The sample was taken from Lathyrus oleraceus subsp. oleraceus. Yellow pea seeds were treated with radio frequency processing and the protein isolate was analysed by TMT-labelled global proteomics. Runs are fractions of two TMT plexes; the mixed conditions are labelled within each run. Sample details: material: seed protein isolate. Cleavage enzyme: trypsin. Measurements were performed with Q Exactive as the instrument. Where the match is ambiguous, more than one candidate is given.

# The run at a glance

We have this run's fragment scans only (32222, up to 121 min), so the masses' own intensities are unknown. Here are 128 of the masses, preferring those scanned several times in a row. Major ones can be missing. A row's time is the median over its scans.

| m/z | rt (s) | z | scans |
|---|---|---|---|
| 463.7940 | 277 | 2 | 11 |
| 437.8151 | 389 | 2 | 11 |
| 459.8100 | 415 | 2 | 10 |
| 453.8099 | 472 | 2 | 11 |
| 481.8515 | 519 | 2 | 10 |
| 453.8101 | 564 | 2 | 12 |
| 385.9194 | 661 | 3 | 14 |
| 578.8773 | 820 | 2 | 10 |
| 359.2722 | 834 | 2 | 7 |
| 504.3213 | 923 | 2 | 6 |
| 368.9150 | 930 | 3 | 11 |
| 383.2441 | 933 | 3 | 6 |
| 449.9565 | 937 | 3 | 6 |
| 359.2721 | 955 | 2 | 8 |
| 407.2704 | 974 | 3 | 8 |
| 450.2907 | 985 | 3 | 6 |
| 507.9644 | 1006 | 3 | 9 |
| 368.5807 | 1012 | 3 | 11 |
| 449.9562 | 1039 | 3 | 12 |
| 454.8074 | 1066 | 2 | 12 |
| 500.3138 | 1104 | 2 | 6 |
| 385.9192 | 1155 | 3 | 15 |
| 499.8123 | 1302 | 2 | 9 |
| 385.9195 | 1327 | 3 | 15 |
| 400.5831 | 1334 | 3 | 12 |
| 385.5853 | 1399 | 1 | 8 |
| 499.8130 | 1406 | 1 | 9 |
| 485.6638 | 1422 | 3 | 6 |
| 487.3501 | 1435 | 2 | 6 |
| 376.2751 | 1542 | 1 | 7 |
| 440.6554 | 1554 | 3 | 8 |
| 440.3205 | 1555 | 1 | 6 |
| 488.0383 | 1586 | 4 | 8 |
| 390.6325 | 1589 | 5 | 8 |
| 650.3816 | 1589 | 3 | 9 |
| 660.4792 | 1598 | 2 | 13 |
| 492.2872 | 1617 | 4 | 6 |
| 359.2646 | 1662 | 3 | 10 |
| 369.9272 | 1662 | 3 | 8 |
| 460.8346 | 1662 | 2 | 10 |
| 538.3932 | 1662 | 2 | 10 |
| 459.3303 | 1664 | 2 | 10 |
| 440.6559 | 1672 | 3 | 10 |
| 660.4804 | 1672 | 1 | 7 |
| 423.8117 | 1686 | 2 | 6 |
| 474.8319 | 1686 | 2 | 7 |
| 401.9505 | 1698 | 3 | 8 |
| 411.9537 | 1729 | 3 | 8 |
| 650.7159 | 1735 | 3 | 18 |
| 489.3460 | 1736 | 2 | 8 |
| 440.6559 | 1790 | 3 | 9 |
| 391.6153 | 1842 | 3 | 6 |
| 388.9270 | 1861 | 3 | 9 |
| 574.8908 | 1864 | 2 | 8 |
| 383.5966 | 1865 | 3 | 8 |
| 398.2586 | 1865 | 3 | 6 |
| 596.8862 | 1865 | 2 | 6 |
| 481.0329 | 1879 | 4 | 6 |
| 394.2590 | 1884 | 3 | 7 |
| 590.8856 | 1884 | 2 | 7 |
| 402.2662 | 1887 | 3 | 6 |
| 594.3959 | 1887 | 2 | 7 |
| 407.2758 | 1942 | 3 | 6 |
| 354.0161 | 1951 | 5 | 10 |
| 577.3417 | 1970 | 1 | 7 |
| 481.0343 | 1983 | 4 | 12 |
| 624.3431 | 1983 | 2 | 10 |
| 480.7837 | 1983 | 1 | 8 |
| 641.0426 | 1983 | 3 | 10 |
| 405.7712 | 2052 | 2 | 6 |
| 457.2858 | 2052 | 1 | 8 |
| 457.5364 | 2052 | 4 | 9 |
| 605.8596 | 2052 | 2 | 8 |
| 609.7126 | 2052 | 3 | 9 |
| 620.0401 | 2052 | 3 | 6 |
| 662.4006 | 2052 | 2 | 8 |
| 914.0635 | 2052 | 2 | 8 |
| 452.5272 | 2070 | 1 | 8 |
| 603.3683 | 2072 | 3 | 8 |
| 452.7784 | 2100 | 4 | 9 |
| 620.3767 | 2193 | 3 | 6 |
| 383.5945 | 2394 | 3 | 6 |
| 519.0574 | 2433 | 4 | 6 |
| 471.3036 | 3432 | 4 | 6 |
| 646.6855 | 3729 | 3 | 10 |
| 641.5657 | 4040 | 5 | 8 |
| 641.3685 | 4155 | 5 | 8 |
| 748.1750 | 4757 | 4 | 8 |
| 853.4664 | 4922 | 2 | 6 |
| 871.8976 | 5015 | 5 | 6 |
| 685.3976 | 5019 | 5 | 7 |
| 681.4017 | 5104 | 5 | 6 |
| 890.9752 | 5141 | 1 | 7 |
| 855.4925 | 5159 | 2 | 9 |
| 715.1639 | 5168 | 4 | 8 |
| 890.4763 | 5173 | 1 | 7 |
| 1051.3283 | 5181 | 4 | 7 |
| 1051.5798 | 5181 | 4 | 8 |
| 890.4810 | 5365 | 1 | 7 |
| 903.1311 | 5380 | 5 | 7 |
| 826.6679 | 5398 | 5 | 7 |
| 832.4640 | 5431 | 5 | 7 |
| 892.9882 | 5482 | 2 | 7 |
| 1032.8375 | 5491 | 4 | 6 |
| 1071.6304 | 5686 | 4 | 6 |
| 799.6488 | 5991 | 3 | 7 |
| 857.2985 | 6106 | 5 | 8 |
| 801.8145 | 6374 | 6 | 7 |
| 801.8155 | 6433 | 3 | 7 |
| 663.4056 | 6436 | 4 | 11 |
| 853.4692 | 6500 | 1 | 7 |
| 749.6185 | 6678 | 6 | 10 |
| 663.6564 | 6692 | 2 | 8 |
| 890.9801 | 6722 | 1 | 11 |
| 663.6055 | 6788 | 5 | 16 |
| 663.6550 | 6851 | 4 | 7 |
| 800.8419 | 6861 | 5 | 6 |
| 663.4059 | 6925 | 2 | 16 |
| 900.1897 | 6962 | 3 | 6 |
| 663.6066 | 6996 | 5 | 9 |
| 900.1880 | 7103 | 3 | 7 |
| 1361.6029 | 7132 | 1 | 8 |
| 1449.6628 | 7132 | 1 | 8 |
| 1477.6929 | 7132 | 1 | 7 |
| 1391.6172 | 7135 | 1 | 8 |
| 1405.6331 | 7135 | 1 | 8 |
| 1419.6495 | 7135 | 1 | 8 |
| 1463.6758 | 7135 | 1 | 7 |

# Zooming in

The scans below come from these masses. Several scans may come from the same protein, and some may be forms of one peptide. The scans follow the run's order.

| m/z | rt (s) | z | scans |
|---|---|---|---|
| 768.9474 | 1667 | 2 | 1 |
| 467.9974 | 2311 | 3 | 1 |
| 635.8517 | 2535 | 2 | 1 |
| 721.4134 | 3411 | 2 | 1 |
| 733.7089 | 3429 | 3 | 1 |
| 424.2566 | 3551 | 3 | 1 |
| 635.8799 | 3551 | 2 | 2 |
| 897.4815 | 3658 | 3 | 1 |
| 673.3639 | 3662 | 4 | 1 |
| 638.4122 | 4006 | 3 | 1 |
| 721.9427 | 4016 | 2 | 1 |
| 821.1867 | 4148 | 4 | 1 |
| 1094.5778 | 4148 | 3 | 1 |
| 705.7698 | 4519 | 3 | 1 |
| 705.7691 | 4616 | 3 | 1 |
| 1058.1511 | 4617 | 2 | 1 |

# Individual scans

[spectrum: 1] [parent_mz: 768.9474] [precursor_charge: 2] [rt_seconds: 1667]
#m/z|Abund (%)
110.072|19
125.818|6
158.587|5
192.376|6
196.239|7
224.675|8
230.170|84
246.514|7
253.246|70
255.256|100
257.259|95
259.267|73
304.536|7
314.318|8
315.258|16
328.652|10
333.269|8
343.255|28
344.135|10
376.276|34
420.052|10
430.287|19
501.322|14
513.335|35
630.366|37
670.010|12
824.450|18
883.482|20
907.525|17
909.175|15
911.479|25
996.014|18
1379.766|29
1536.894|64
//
Explained peaks:
376.276,y1 +K(+229.16)
513.335,y2 +H
907.525,y6
343.255,b1 +(+229.16)-L
430.287,b2 +S
501.322,b3 +A
630.366,b4 +E
824.450,b6 +HG
911.479,b7 +S
315.258,a1
883.482,a7
1536.894,precursor
110.072,imm H
230.170,tag ion
Plausible peptides:
1. (+229.16)-LSAEHGSLHK(+229.16): 99%
Protein: Legumin A2 (LEGA2, P15838) (or a close relative)

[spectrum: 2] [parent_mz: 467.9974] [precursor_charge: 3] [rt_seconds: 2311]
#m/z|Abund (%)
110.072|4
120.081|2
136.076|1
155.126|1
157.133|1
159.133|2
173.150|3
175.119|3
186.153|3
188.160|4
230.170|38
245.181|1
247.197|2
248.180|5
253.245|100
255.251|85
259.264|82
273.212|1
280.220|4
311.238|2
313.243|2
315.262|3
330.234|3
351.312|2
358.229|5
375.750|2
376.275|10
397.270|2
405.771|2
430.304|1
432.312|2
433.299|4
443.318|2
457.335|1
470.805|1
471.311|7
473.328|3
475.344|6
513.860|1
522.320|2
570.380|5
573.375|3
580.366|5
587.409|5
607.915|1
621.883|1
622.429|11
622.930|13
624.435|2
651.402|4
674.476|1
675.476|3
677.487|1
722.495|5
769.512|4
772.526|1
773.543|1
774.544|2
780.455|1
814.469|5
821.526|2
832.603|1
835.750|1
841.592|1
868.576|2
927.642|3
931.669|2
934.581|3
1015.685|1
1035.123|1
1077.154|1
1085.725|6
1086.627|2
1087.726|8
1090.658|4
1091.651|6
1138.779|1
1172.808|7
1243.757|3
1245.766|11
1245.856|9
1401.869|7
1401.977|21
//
Explained peaks:
376.275,y1 +K(+229.16)
475.344,y2 +V
832.603,y3 +K(+229.16)
931.669,y4 +V
358.229,b2 +(+229.16)-GA
471.311,b3 +I
570.380,b4 +V
927.642,b5 +K(+229.16)
513.860,b6++ +V
457.335,y2-H2O
330.234,a2
443.318,a3
1401.977,precursor
230.170,tag ion
Plausible peptides:
1. (+229.16)-GAIVK(+229.16)VK(+229.16): 90%
Protein: Legumin A2 (LEGA2, P15838) (or a close relative)

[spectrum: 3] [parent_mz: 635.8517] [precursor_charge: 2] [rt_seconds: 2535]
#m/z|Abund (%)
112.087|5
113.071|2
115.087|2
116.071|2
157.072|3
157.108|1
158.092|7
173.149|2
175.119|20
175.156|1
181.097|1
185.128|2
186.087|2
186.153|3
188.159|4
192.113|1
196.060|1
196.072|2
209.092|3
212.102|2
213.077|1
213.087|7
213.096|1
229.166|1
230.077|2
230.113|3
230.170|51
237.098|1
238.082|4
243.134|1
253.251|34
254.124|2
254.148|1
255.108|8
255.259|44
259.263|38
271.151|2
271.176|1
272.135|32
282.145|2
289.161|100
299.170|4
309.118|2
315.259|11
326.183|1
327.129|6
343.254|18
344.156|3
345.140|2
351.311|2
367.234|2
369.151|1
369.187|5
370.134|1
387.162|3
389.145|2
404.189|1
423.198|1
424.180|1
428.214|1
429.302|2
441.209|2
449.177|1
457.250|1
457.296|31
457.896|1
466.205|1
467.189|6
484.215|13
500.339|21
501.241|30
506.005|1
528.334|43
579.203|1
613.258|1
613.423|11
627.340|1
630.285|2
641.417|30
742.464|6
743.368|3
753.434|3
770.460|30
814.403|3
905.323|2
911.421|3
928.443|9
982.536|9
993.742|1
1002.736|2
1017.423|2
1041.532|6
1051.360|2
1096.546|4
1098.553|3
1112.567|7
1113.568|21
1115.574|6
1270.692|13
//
Explained peaks:
175.119,y1 +R
289.161,y2 +N
404.189,y3 +D
501.241,y4 +P
630.285,y5 +E
743.368,y6 +L
814.403,y7 +A
928.443,y8 +N
343.254,b1 +(+229.16)-L
457.296,b2 +N
528.334,b3 +A
641.417,b4 +L
770.460,b5 +E
982.536,b7 +PD
157.108,y1-H2O
158.092,y1-NH3
271.151,y2-H2O
272.135,y2-NH3
387.162,y3-NH3
484.215,y4-NH3
613.258,y5-NH3
911.421,y8-NH3
753.434,b5-NH3
315.259,a1
429.302,a2
500.339,a3
613.423,a4
742.464,a5
627.340,precursor-NH3++
1270.692,precursor
185.128,internal AL
186.087,internal NA
213.087,internal PD
230.077,internal DN
243.134,internal LE
299.170,internal NAL
327.129,internal PDN
428.214,internal NALE
112.087,imm R-NH3
230.170,tag ion
Plausible peptides:
1. (+229.16)-LNALEPDNR: 99%
Protein: Legumin A2 (LEGA2, P15838)

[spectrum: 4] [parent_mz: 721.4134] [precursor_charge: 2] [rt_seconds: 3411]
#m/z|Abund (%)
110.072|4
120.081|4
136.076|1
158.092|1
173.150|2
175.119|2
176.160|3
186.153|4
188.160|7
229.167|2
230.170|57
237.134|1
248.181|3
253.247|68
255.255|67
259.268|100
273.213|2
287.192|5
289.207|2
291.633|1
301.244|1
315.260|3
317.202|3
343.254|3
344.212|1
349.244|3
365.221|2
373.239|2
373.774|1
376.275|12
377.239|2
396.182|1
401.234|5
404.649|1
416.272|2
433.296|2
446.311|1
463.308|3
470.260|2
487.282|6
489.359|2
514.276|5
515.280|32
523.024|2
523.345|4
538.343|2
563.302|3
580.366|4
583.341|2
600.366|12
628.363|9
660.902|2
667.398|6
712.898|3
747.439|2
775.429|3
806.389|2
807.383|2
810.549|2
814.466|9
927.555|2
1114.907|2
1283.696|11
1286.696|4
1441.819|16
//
Explained peaks:
376.275,y1 +K(+229.16)
523.345,y2 +F
580.366,y3 +G
667.398,y4 +S
814.466,y5 +F
927.555,y6 +I
287.192,b1 +(+229.16)-G
401.234,b2 +N
515.280,b3 +N
628.363,b4 +I
775.429,b5 +F
373.239,a2
487.282,a3
600.366,a4
747.439,a5
712.898,precursor-NH3++
1441.819,precursor
120.081,imm F
230.170,tag ion
Plausible peptides:
1. (+229.16)-GNNIFSGFK(+229.16): 99%
Protein: Legumin A2 (LEGA2, P15838) (or a close relative)

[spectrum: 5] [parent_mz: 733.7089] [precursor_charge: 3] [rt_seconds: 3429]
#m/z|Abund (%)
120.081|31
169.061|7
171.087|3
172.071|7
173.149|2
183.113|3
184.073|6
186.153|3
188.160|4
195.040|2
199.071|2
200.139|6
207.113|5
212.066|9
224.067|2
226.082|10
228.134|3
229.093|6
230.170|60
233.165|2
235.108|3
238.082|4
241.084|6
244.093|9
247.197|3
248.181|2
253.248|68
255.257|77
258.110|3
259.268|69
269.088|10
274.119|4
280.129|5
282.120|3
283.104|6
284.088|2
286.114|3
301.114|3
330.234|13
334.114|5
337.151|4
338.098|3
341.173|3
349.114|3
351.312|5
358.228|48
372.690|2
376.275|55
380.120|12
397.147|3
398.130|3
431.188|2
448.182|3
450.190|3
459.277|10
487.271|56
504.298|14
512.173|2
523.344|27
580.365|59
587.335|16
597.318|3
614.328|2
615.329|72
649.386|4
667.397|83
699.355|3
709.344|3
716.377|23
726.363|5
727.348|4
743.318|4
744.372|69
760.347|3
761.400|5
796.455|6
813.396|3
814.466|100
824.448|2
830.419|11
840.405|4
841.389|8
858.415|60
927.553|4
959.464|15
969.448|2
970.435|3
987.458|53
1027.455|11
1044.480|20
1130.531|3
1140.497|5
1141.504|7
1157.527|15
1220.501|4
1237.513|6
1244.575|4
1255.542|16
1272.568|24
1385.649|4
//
Compared with scan 4, the neutral mass is about 757.29 Da heavier. Recurring here: scan 4's y1, y2, y3, y4, y5 and y6. Shifted by that mass: that scan's b1 to 1044.480 (b7 here), b3 to 1272.568 (b9 here), b4 to 1385.649 (b10 here).
Explained peaks:
376.275,y1 +K(+229.16)
523.344,y2 +F
580.365,y3 +G
667.397,y4 +S
814.466,y5 +F
927.553,y6 +I
358.228,b1 +(+229.16)-Q
487.271,b2 +E
615.329,b3 +Q
744.372,b4 +E
858.415,b5 +N
987.458,b6 +E
1044.480,b7 +G
1272.568,b9 +NN
1385.649,b10 +I
649.386,y4-H2O
796.455,y5-H2O
597.318,b3-H2O
726.363,b4-H2O
727.348,b4-NH3
840.405,b5-H2O
841.389,b5-NH3
969.448,b6-H2O
970.435,b6-NH3
1027.455,b7-NH3
1141.504,b8-NH3
1255.542,b9-NH3
330.234,a1
459.277,a2
587.335,a3
716.377,a4
830.419,a5
959.464,a6
1244.575,a9
172.071,internal GN
200.139,internal NI-CO
207.113,internal FS-CO
226.082,internal EN-H2O
228.134,internal NI
229.093,internal NN
235.108,internal FS
244.093,internal EN
258.110,internal EQ
283.104,internal NEG-H2O
286.114,internal GNN
301.114,internal NEG
120.081,imm F
230.170,tag ion
Plausible peptides:
1. (+229.16)-QEQENEGNNIFSGFK(+229.16): 99%
Protein: Legumin A2 (LEGA2, P15838) (or a close relative)

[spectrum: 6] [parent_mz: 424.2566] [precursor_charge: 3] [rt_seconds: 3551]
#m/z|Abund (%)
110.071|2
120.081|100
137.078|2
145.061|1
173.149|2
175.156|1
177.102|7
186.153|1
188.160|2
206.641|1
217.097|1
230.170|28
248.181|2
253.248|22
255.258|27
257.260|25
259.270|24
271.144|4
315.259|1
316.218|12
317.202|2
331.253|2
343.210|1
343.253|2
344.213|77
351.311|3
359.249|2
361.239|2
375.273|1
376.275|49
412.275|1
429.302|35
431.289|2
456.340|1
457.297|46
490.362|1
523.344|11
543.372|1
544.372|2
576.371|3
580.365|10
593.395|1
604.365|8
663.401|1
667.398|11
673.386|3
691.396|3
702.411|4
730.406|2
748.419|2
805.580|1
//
Against scan 4, this peptide measures about 171.06 Da lighter. Shared peaks include that scan's y1, y2, y3 and y4. Shifted by that mass: that scan's b3 to 344.213 (b1 here), b4 to 457.297 (b2 here), b5 to 604.365 (b3 here).
Explained peaks:
376.275,y1 +K(+229.16)
523.344,y2 +F
580.365,y3 +G
667.398,y4 +S
344.213,b1 +(+229.16)-N
457.297,b2 +I
604.365,b3 +F
691.396,b4 +S
748.419,b5 +G
359.249,y1-NH3
673.386,b4-H2O
730.406,b5-H2O
316.218,a1
429.302,a2
576.371,a3
663.401,a4
145.061,internal SG
120.081,imm F
230.170,tag ion
Plausible peptides:
1. (+229.16)-NIFSGFK(+229.16): 99%
Protein: Legumin A2 (LEGA2, P15838) (or a close relative)

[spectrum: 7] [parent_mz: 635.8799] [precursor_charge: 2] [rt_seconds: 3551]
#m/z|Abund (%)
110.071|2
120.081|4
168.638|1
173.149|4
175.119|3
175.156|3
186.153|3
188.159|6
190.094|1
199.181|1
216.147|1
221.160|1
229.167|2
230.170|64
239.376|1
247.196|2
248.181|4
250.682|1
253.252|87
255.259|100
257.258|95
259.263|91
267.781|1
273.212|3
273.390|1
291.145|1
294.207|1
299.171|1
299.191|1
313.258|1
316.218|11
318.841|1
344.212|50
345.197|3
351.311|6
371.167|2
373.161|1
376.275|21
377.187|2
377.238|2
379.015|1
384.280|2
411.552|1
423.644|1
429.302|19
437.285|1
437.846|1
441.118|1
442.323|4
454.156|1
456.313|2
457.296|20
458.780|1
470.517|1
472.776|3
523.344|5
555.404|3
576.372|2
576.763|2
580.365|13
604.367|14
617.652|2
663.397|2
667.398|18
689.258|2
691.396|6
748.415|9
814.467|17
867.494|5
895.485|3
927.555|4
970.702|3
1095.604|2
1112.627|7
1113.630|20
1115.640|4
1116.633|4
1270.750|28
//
Same neutral mass as scan 6, in a different charge state and at about the same time. Shared peaks include scan 6's b2, b3, b4, b5, y1, y2, y3 and y4.
Explained peaks:
376.275,y1 +K(+229.16)
523.344,y2 +F
580.365,y3 +G
667.398,y4 +S
814.467,y5 +F
927.555,y6 +I
344.212,b1 +(+229.16)-N
457.296,b2 +I
604.367,b3 +F
691.396,b4 +S
748.415,b5 +G
895.485,b6 +F
316.218,a1
429.302,a2
576.372,a3
663.397,a4
867.494,a6
1270.750,precursor
120.081,imm F
230.170,tag ion
Plausible peptides:
1. (+229.16)-NIFSGFK(+229.16): 99%
Protein: Legumin A2 (LEGA2, P15838) (or a close relative)

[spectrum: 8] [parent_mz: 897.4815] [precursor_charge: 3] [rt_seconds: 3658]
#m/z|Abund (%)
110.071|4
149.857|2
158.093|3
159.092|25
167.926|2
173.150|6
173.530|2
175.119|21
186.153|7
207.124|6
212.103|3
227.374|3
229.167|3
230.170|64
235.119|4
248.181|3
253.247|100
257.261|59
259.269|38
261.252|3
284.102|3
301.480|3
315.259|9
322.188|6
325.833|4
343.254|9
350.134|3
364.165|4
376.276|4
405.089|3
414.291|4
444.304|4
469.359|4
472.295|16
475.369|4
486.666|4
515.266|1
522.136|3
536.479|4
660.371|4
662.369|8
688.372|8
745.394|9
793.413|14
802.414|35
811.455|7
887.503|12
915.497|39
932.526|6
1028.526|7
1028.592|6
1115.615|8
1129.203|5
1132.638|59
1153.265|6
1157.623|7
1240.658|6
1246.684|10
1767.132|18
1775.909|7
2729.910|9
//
Explained peaks:
175.119,y1 +R
322.188,y2 +F
1132.638,y7
1246.684,y8 +N
343.254,b1 +(+229.16)-I
472.295,b2 +E
688.372,b4 +SE
745.394,b5 +G
802.414,b6 +G
915.497,b7 +L
1028.592,b8 +I
1157.623,b9 +E
158.093,y1-NH3
1115.615,y7-NH3
1240.658,b10-H2O
315.259,a1
444.304,a2
887.503,a7
159.092,imm W
230.170,tag ion
Plausible peptides:
1. (+229.16)-IESEGGLIETWNPNNK(+229.16)QFR: 99%
Protein: Legumin A2 (LEGA2, P15838) (or a close relative)

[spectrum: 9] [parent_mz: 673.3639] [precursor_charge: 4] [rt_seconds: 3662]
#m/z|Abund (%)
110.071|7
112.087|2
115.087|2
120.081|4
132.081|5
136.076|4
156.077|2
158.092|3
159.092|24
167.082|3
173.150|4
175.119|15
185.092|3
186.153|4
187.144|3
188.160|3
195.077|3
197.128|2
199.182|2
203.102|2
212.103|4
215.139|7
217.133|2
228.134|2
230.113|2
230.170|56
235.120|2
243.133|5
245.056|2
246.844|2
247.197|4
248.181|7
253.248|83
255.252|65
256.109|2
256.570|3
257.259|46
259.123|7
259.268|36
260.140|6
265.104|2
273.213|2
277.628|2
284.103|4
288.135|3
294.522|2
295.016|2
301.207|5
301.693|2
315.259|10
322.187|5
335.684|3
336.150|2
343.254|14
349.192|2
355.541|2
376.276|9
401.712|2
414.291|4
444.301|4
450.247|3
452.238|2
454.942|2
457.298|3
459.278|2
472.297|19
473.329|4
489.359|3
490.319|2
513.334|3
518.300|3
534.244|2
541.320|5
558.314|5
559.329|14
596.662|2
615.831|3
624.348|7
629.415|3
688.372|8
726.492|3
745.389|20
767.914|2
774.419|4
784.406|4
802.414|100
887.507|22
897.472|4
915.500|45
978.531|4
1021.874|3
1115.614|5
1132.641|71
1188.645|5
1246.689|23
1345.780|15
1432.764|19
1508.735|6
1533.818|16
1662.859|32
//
Same neutral mass as scan 8, at another charge and at about the same time. Recurring here: that scan's b4, b5, b6, b7, y1, y2, y7 and y8.
Explained peaks:
175.119,y1 +R
322.187,y2 +F
450.247,y3 +Q
518.300,y6++ +NNK(+229.16)
1132.641,y7 +P
1246.689,y8 +N
1432.764,y9 +W
1533.818,y10 +T
1662.859,y11 +E
343.254,b1 +(+229.16)-I
472.297,b2 +E
559.329,b3 +S
688.372,b4 +E
745.389,b5 +G
802.414,b6 +G
915.500,b7 +L
158.092,y1-NH3
1115.614,y7-NH3
558.314,y7-NH3++
541.320,b3-H2O
784.406,b6-H2O
315.259,a1
444.301,a2
774.419,a6
887.507,a7
212.103,internal NP
215.139,internal IE-CO
228.134,internal GGL
243.133,internal IE
260.140,internal TW-CO
288.135,internal TW
112.087,imm R-NH3
120.081,imm F
159.092,imm W
230.170,tag ion
Plausible peptides:
1. (+229.16)-IESEGGLIETWNPNNK(+229.16)QFR: 99%
Protein: Legumin A2 (LEGA2, P15838) (or a close relative)

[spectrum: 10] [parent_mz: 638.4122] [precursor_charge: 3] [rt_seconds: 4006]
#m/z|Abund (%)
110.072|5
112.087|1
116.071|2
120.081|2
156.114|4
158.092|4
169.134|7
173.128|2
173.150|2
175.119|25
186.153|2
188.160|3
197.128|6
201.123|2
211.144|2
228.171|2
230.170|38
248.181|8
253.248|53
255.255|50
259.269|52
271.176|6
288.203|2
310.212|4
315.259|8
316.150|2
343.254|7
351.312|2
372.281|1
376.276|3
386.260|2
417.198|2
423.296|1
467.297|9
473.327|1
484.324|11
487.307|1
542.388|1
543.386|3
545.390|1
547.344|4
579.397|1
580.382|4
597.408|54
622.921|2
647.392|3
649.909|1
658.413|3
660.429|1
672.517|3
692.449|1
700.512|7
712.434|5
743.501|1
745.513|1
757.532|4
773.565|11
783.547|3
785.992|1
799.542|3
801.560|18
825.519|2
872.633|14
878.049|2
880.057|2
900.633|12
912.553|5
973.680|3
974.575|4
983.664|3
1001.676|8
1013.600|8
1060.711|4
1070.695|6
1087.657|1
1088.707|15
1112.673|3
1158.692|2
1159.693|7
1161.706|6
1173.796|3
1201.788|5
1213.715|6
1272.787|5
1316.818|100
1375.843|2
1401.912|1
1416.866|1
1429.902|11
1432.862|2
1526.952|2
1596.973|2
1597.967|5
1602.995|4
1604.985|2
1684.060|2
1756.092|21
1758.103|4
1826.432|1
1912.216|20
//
Explained peaks:
175.119,y1 +R
288.203,y2 +L
484.324,y4 +PV
597.408,y5 +L
712.434,y6 +D
825.519,y7 +L
912.553,y8 +S
1013.600,y9 +T
1112.673,y10 +V
1213.715,y11 +T
785.992,y12++ +K(+229.16)
343.254,b1 +(+229.16)-I
700.512,b2 +K(+229.16)
801.560,b3 +T
900.633,b4 +V
1001.676,b5 +T
1088.707,b6 +S
1201.788,b7 +L
1316.818,b8 +D
1429.902,b9 +L
1526.952,b10 +P
158.092,y1-NH3
271.176,y2-NH3
467.297,y4-NH3
580.382,y5-NH3
783.547,b3-H2O
983.664,b5-H2O
1070.695,b6-H2O
649.909,b8-H2O++
315.259,a1
672.517,a2
773.565,a3
872.633,a4
973.680,a5
1060.711,a6
1173.796,a7
1401.912,a9
169.134,internal PV-CO
173.128,internal TV-CO
197.128,internal PV
201.123,internal TV
211.144,internal LP
310.212,internal LPV
316.150,internal SLD
417.198,internal TSLD
423.296,internal LPVL
112.087,imm R-NH3
230.170,tag ion
Plausible peptides:
1. (+229.16)-IK(+229.16)TVTSLDLPVLR: 99%
Protein: Legumin A2 (LEGA2, P15838) (or a close relative)

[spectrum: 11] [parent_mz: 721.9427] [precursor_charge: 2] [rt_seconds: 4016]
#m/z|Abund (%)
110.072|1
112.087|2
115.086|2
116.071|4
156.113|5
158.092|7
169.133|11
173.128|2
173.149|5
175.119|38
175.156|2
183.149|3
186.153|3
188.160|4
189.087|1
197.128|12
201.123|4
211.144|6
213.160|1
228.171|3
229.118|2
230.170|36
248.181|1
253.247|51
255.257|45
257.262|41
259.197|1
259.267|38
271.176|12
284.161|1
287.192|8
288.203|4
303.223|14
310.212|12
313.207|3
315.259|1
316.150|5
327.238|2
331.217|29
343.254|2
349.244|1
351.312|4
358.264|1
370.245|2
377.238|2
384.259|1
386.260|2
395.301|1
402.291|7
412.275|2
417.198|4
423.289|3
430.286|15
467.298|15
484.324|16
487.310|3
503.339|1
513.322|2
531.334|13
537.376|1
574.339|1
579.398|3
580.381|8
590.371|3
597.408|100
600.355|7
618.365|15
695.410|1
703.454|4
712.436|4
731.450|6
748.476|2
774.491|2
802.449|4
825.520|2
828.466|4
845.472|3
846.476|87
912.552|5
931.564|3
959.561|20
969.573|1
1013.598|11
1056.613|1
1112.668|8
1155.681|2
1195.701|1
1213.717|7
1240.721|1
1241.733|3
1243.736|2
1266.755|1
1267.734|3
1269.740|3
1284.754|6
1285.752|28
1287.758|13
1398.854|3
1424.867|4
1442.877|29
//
Compared with scan 10, this peptide measures about 470.34 Da lighter. Recurring here: scan 10's y2, y4, y5, y6, y7, y8, y9 and y10. Shifted by that mass: that scan's b3 to 331.217 (b1 here), b4 to 430.286 (b2 here), b5 to 531.334 (b3 here), b6 to 618.365 (b4 here), b7 to 731.450 (b5 here).
Explained peaks:
175.119,y1 +R
288.203,y2 +L
484.324,y4 +PV
597.408,y5 +L
712.436,y6 +D
825.520,y7 +L
912.552,y8 +S
1013.598,y9 +T
1112.668,y10 +V
331.217,b1 +(+229.16)-T
430.286,b2 +V
531.334,b3 +T
618.365,b4 +S
731.450,b5 +L
846.476,b6 +D
959.561,b7 +L
1056.613,b8 +P
1155.681,b9 +V
158.092,y1-NH3
271.176,y2-NH3
370.245,y3-NH3
467.298,y4-NH3
580.381,y5-NH3
695.410,y6-NH3
412.275,b2-H2O
513.322,b3-H2O
600.355,b4-H2O
828.466,b6-H2O
303.223,a1
402.291,a2
503.339,a3
590.371,a4
703.454,a5
931.564,a7
1442.877,precursor
169.133,internal PV-CO
173.128,internal VT-CO
183.149,internal LP-CO
189.087,internal TS
197.128,internal PV
201.123,internal VT
211.144,internal LP
213.160,internal VL
229.118,internal LD
310.212,internal LPV
316.150,internal SLD
417.198,internal TSLD
112.087,imm R-NH3
230.170,tag ion
Plausible peptides:
1. (+229.16)-TVTSLDLPVLR: 99%
Protein: Legumin A2 (LEGA2, P15838) (or a close relative)

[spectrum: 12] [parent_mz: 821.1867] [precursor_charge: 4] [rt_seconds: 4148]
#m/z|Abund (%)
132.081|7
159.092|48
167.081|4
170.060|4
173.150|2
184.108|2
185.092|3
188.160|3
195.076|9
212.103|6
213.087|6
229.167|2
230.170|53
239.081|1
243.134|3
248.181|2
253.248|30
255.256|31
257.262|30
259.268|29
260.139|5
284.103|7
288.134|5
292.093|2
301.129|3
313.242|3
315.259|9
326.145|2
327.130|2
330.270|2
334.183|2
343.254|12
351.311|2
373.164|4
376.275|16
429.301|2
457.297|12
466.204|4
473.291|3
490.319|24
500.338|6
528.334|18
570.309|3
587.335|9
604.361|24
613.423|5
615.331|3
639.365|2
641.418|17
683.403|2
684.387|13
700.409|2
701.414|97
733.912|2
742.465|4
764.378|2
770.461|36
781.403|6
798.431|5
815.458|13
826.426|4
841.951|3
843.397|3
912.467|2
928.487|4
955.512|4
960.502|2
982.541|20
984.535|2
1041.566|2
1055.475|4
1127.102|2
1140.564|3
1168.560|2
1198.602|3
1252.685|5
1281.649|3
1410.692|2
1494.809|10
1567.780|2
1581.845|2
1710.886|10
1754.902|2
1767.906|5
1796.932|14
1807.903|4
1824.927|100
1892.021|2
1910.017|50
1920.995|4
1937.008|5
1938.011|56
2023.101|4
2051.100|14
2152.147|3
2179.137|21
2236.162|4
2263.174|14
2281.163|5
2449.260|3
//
Compared with scan 3, the neutral mass is about 2011.03 Da heavier. Shared peaks include that scan's b1, b2, b3, b4, b5 and b7.
Explained peaks:
376.275,y1 +K(+229.16)
490.319,y2 +N
604.361,y3 +N
701.414,y4 +P
815.458,y5 +N
343.254,b1 +(+229.16)-L
457.297,b2 +N
528.334,b3 +A
641.418,b4 +L
770.461,b5 +E
982.541,b7 +PD
1252.685,b9 +NR
1494.809,b11 +IE
1581.845,b12 +S
1710.886,b13 +E
1767.906,b14 +G
1824.927,b15 +G
1938.011,b16 +L
2051.100,b17 +I
473.291,y2-NH3
587.335,y3-NH3
683.403,y4-H2O
684.387,y4-NH3
798.431,y5-NH3
1807.903,b15-NH3
1920.995,b16-NH3
960.502,b16-H2O++
2263.174,b19-H2O
2449.260,b20-H2O
315.259,a1
429.301,a2
500.338,a3
613.423,a4
742.465,a5
1796.932,a15
1910.017,a16
2023.101,a17
184.108,internal NP-CO
185.092,internal PD-CO
212.103,internal NP
213.087,internal PD
243.134,internal LE
260.139,internal TW-CO
288.134,internal TW
301.129,internal WN
326.145,internal NPN
327.130,internal PDN
159.092,imm W
230.170,tag ion
Plausible peptides:
1. (+229.16)-LNALEPDNRIESEGGLIETWNPNNK(+229.16): 99%
Protein: Legumin A2 (LEGA2, P15838)

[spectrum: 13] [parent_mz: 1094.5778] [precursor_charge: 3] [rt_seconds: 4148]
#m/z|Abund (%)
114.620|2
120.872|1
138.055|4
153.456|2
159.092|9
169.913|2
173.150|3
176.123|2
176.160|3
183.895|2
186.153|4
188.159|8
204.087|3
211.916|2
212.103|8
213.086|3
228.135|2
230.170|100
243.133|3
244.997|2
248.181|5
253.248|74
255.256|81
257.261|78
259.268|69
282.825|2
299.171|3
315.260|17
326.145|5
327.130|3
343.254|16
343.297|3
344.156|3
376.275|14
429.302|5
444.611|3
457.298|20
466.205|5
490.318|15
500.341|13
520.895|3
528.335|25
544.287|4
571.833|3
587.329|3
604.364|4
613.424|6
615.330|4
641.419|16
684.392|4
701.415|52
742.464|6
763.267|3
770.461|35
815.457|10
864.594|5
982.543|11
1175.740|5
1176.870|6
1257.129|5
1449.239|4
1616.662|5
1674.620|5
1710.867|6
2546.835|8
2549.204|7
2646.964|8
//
The same neutral mass as scan 12, in a different charge state and at about the same time. Recurring here: that scan's b4, b5, b7, y1, y2, y3, y4 and y5.
Explained peaks:
376.275,y1 +K(+229.16)
490.318,y2 +N
604.364,y3 +N
701.415,y4 +P
815.457,y5 +N
343.254,b1 +(+229.16)-L
457.298,b2 +N
528.335,b3 +A
641.419,b4 +L
770.461,b5 +E
982.543,b7 +PD
587.329,y3-NH3
684.392,y4-NH3
315.260,a1
429.302,a2
500.341,a3
613.424,a4
742.464,a5
228.135,internal GGL
299.171,internal NAL
326.145,internal NPN
327.130,internal PDN
159.092,imm W
230.170,tag ion
Plausible peptides:
1. (+229.16)-LNALEPDNRIESEGGLIETWNPNNK(+229.16): 99%
Protein: Legumin A2 (LEGA2, P15838)

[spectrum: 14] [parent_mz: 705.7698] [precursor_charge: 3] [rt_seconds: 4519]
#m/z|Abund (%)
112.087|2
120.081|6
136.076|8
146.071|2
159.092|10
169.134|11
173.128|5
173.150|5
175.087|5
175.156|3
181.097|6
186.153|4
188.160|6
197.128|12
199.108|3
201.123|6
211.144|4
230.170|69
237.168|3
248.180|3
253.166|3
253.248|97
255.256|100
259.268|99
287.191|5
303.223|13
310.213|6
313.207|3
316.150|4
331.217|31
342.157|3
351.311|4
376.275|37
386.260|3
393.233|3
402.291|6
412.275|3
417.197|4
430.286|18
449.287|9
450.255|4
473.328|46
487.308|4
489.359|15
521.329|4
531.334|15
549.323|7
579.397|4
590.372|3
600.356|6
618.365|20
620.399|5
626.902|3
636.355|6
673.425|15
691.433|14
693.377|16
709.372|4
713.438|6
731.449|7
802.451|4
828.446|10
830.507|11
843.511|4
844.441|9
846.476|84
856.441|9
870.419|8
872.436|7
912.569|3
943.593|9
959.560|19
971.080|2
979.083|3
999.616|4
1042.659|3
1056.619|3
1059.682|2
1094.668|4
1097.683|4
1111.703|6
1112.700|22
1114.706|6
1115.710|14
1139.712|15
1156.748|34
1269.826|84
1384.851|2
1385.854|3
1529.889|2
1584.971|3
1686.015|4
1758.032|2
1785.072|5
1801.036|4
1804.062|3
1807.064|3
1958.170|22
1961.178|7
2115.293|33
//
Compared with scan 11, this peptide measures about 672.42 Da heavier. The peaks in common include that scan's b1, b2, b3, b4, b5, b6, b7 and b8. Shifted by that mass: that scan's y4 to 1156.748 (y7 here), y5 to 1269.826 (y8 here), y6 to 1384.851 (y9 here), y8 to 1584.971 (y11 here), y9 to 1686.015 (y12 here).
Explained peaks:
376.275,y1 +K(+229.16)
489.359,y2 +L
691.433,y3 +W(+15.99)
1059.682,y6 +VLR
1156.748,y7 +P
1269.826,y8 +L
1384.851,y9 +D
1584.971,y11 +SL
1686.015,y12 +T
843.511,y12++
1785.072,y13 +V
331.217,b1 +(+229.16)-T
430.286,b2 +V
531.334,b3 +T
618.365,b4 +S
731.449,b5 +L
846.476,b6 +D
959.560,b7 +L
1056.619,b8 +P
673.425,y3-H2O
830.507,y4-NH3
943.593,y5-NH3
1042.659,y6-NH3
1139.712,y7-NH3
626.902,y8-NH3++
412.275,b2-H2O
600.356,b4-H2O
713.438,b5-H2O
303.223,a1
402.291,a2
590.372,a4
2115.293,precursor
310.213,internal LPV
316.150,internal SLD
417.197,internal TSLD
112.087,imm R-NH3
159.092,imm W
230.170,tag ion
1385.854,y9 M+1
Plausible peptides:
1. (+229.16)-TVTSLDLPVLRW(+15.99)LK(+229.16): 90%
Protein: Legumin A2 (LEGA2, P15838) (or a close relative)

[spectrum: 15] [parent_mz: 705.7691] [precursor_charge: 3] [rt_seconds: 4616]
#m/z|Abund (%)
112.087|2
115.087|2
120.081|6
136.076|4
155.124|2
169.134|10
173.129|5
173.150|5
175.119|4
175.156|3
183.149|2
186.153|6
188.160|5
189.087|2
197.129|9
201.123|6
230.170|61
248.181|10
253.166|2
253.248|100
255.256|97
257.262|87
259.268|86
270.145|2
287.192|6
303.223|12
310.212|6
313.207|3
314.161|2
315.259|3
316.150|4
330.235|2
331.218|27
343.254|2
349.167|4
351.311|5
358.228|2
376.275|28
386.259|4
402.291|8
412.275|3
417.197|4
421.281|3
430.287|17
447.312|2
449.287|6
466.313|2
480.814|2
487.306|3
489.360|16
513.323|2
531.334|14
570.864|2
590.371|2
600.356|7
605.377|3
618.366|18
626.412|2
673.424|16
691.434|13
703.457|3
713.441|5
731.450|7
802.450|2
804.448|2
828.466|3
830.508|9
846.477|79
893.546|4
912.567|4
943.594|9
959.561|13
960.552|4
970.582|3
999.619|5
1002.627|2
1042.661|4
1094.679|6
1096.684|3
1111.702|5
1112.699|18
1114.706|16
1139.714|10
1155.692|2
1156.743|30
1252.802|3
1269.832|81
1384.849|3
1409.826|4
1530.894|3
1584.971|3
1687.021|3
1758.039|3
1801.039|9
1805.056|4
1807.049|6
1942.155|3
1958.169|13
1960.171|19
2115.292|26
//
Same precursor as scan 14, but 2 min later. The peaks in common include scan 14's b7, y1, y2, y3, y7, y8, y9 and y11.
Explained peaks:
376.275,y1 +K(+229.16)
489.360,y2 +L
691.434,y3 +W(+15.99)
480.814,y5++ +LR
1156.743,y7 +PV
1269.832,y8 +L
1384.849,y9 +D
1584.971,y11 +SL
331.218,b1 +(+229.16)-T
430.287,b2 +V
531.334,b3 +T
618.366,b4 +S
731.450,b5 +L
846.477,b6 +D
959.561,b7 +L
1155.692,b9 +PV
673.424,y3-H2O
830.508,y4-NH3
943.594,y5-NH3
1042.661,y6-NH3
1139.714,y7-NH3
1252.802,y8-NH3
412.275,b2-H2O
513.323,b3-H2O
600.356,b4-H2O
713.441,b5-H2O
828.466,b6-H2O
303.223,a1
402.291,a2
590.371,a4
703.457,a5
2115.292,precursor
310.212,internal LPV
316.150,internal SLD
417.197,internal TSLD
466.313,internal PVLR
112.087,imm R-NH3
230.170,tag ion
Plausible peptides:
1. (+229.16)-TVTSLDLPVLRW(+15.99)LK(+229.16): 90%
Protein: Legumin A2 (LEGA2, P15838) (or a close relative)

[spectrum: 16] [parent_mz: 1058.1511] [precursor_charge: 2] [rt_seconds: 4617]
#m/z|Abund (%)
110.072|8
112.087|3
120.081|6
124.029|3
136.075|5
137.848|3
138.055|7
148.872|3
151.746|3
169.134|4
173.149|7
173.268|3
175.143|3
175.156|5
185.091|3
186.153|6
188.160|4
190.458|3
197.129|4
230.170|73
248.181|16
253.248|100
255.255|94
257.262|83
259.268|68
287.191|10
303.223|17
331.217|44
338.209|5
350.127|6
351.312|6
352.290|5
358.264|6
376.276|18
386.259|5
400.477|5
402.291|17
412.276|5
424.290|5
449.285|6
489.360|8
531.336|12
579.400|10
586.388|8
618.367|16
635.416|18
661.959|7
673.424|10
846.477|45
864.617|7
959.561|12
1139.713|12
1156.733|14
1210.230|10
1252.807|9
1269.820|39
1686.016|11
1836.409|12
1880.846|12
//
Same neutral mass as scan 14, at another charge, but 2 min later. Shared peaks include that scan's b4, b6, b7, y1, y2, y7, y8 and y12.
Explained peaks:
376.276,y1 +K(+229.16)
489.360,y2 +L
1156.733,y7
1269.820,y8 +L
635.416,y8++
1686.016,y12
331.217,b1 +(+229.16)-T
531.336,b3 +VT
618.367,b4 +S
846.477,b6 +LD
959.561,b7 +L
358.264,y1-H2O
673.424,y3-H2O
1139.713,y7-NH3
1252.807,y8-NH3
412.276,b2-H2O
303.223,a1
402.291,a2
112.087,imm R-NH3
230.170,tag ion
Plausible peptides:
1. (+229.16)-TVTSLDLPVLRW(+15.99)LK(+229.16): 60%
2. (+229.16)-TVTSLDLP(+15.99)VLRWLK(+229.16): 10%
These differ only in where the modification sits.
Protein: Legumin A2 (LEGA2, P15838) (or a close relative), if the peptide is right

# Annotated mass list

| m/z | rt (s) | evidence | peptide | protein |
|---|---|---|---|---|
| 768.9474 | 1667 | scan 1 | (+229.16)-LSAEHGSLHK(+229.16) | LEGA2 (or a close relative) |
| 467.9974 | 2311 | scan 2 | (+229.16)-GAIVK(+229.16)VK(+229.16) | LEGA2 (or a close relative) |
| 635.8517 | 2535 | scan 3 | (+229.16)-LNALEPDNR | LEGA2 |
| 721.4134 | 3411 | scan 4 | (+229.16)-GNNIFSGFK(+229.16) | LEGA2 (or a close relative) |
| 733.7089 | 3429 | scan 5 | (+229.16)-QEQENEGNNIFSGFK(+229.16) | LEGA2 (or a close relative) |
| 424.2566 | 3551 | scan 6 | (+229.16)-NIFSGFK(+229.16) | LEGA2 (or a close relative) |
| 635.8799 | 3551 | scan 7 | (+229.16)-NIFSGFK(+229.16) | LEGA2 (or a close relative) |
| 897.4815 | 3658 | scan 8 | (+229.16)-IESEGGLIETWNPNNK(+229.16)QFR | LEGA2 (or a close relative) |
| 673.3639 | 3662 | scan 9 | (+229.16)-IESEGGLIETWNPNNK(+229.16)QFR | LEGA2 (or a close relative) |
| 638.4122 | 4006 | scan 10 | (+229.16)-IK(+229.16)TVTSLDLPVLR | LEGA2 (or a close relative) |
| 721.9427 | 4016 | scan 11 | (+229.16)-TVTSLDLPVLR | LEGA2 (or a close relative) |
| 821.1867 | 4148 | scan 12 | (+229.16)-LNALEPDNRIESEGGLIETWNPNNK(+229.16) | LEGA2 |
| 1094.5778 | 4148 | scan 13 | (+229.16)-LNALEPDNRIESEGGLIETWNPNNK(+229.16) | LEGA2 |
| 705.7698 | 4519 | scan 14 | (+229.16)-TVTSLDLPVLRW(+15.99)LK(+229.16) | LEGA2 (or a close relative) |
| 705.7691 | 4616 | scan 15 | (+229.16)-TVTSLDLPVLRW(+15.99)LK(+229.16) | LEGA2 (or a close relative) |
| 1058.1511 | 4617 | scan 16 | (+229.16)-TVTSLDLPVLRW(+15.99)LK(+229.16) (uncertain) | LEGA2 (or a close relative), if the peptide is right |

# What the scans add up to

- Scans 1, 2, 3, 4, 5, 6, 7, 8, 9, 10, 11, 12, 13, 14 and 15: 11 peptides of Legumin A2 (LEGA2, P15838). These scans cover residues 37-64, 203-217, 245-251 and 366-391 of its 520 residues. 9 of the peptides could also come from a close relative. Scan 16 may belong here too.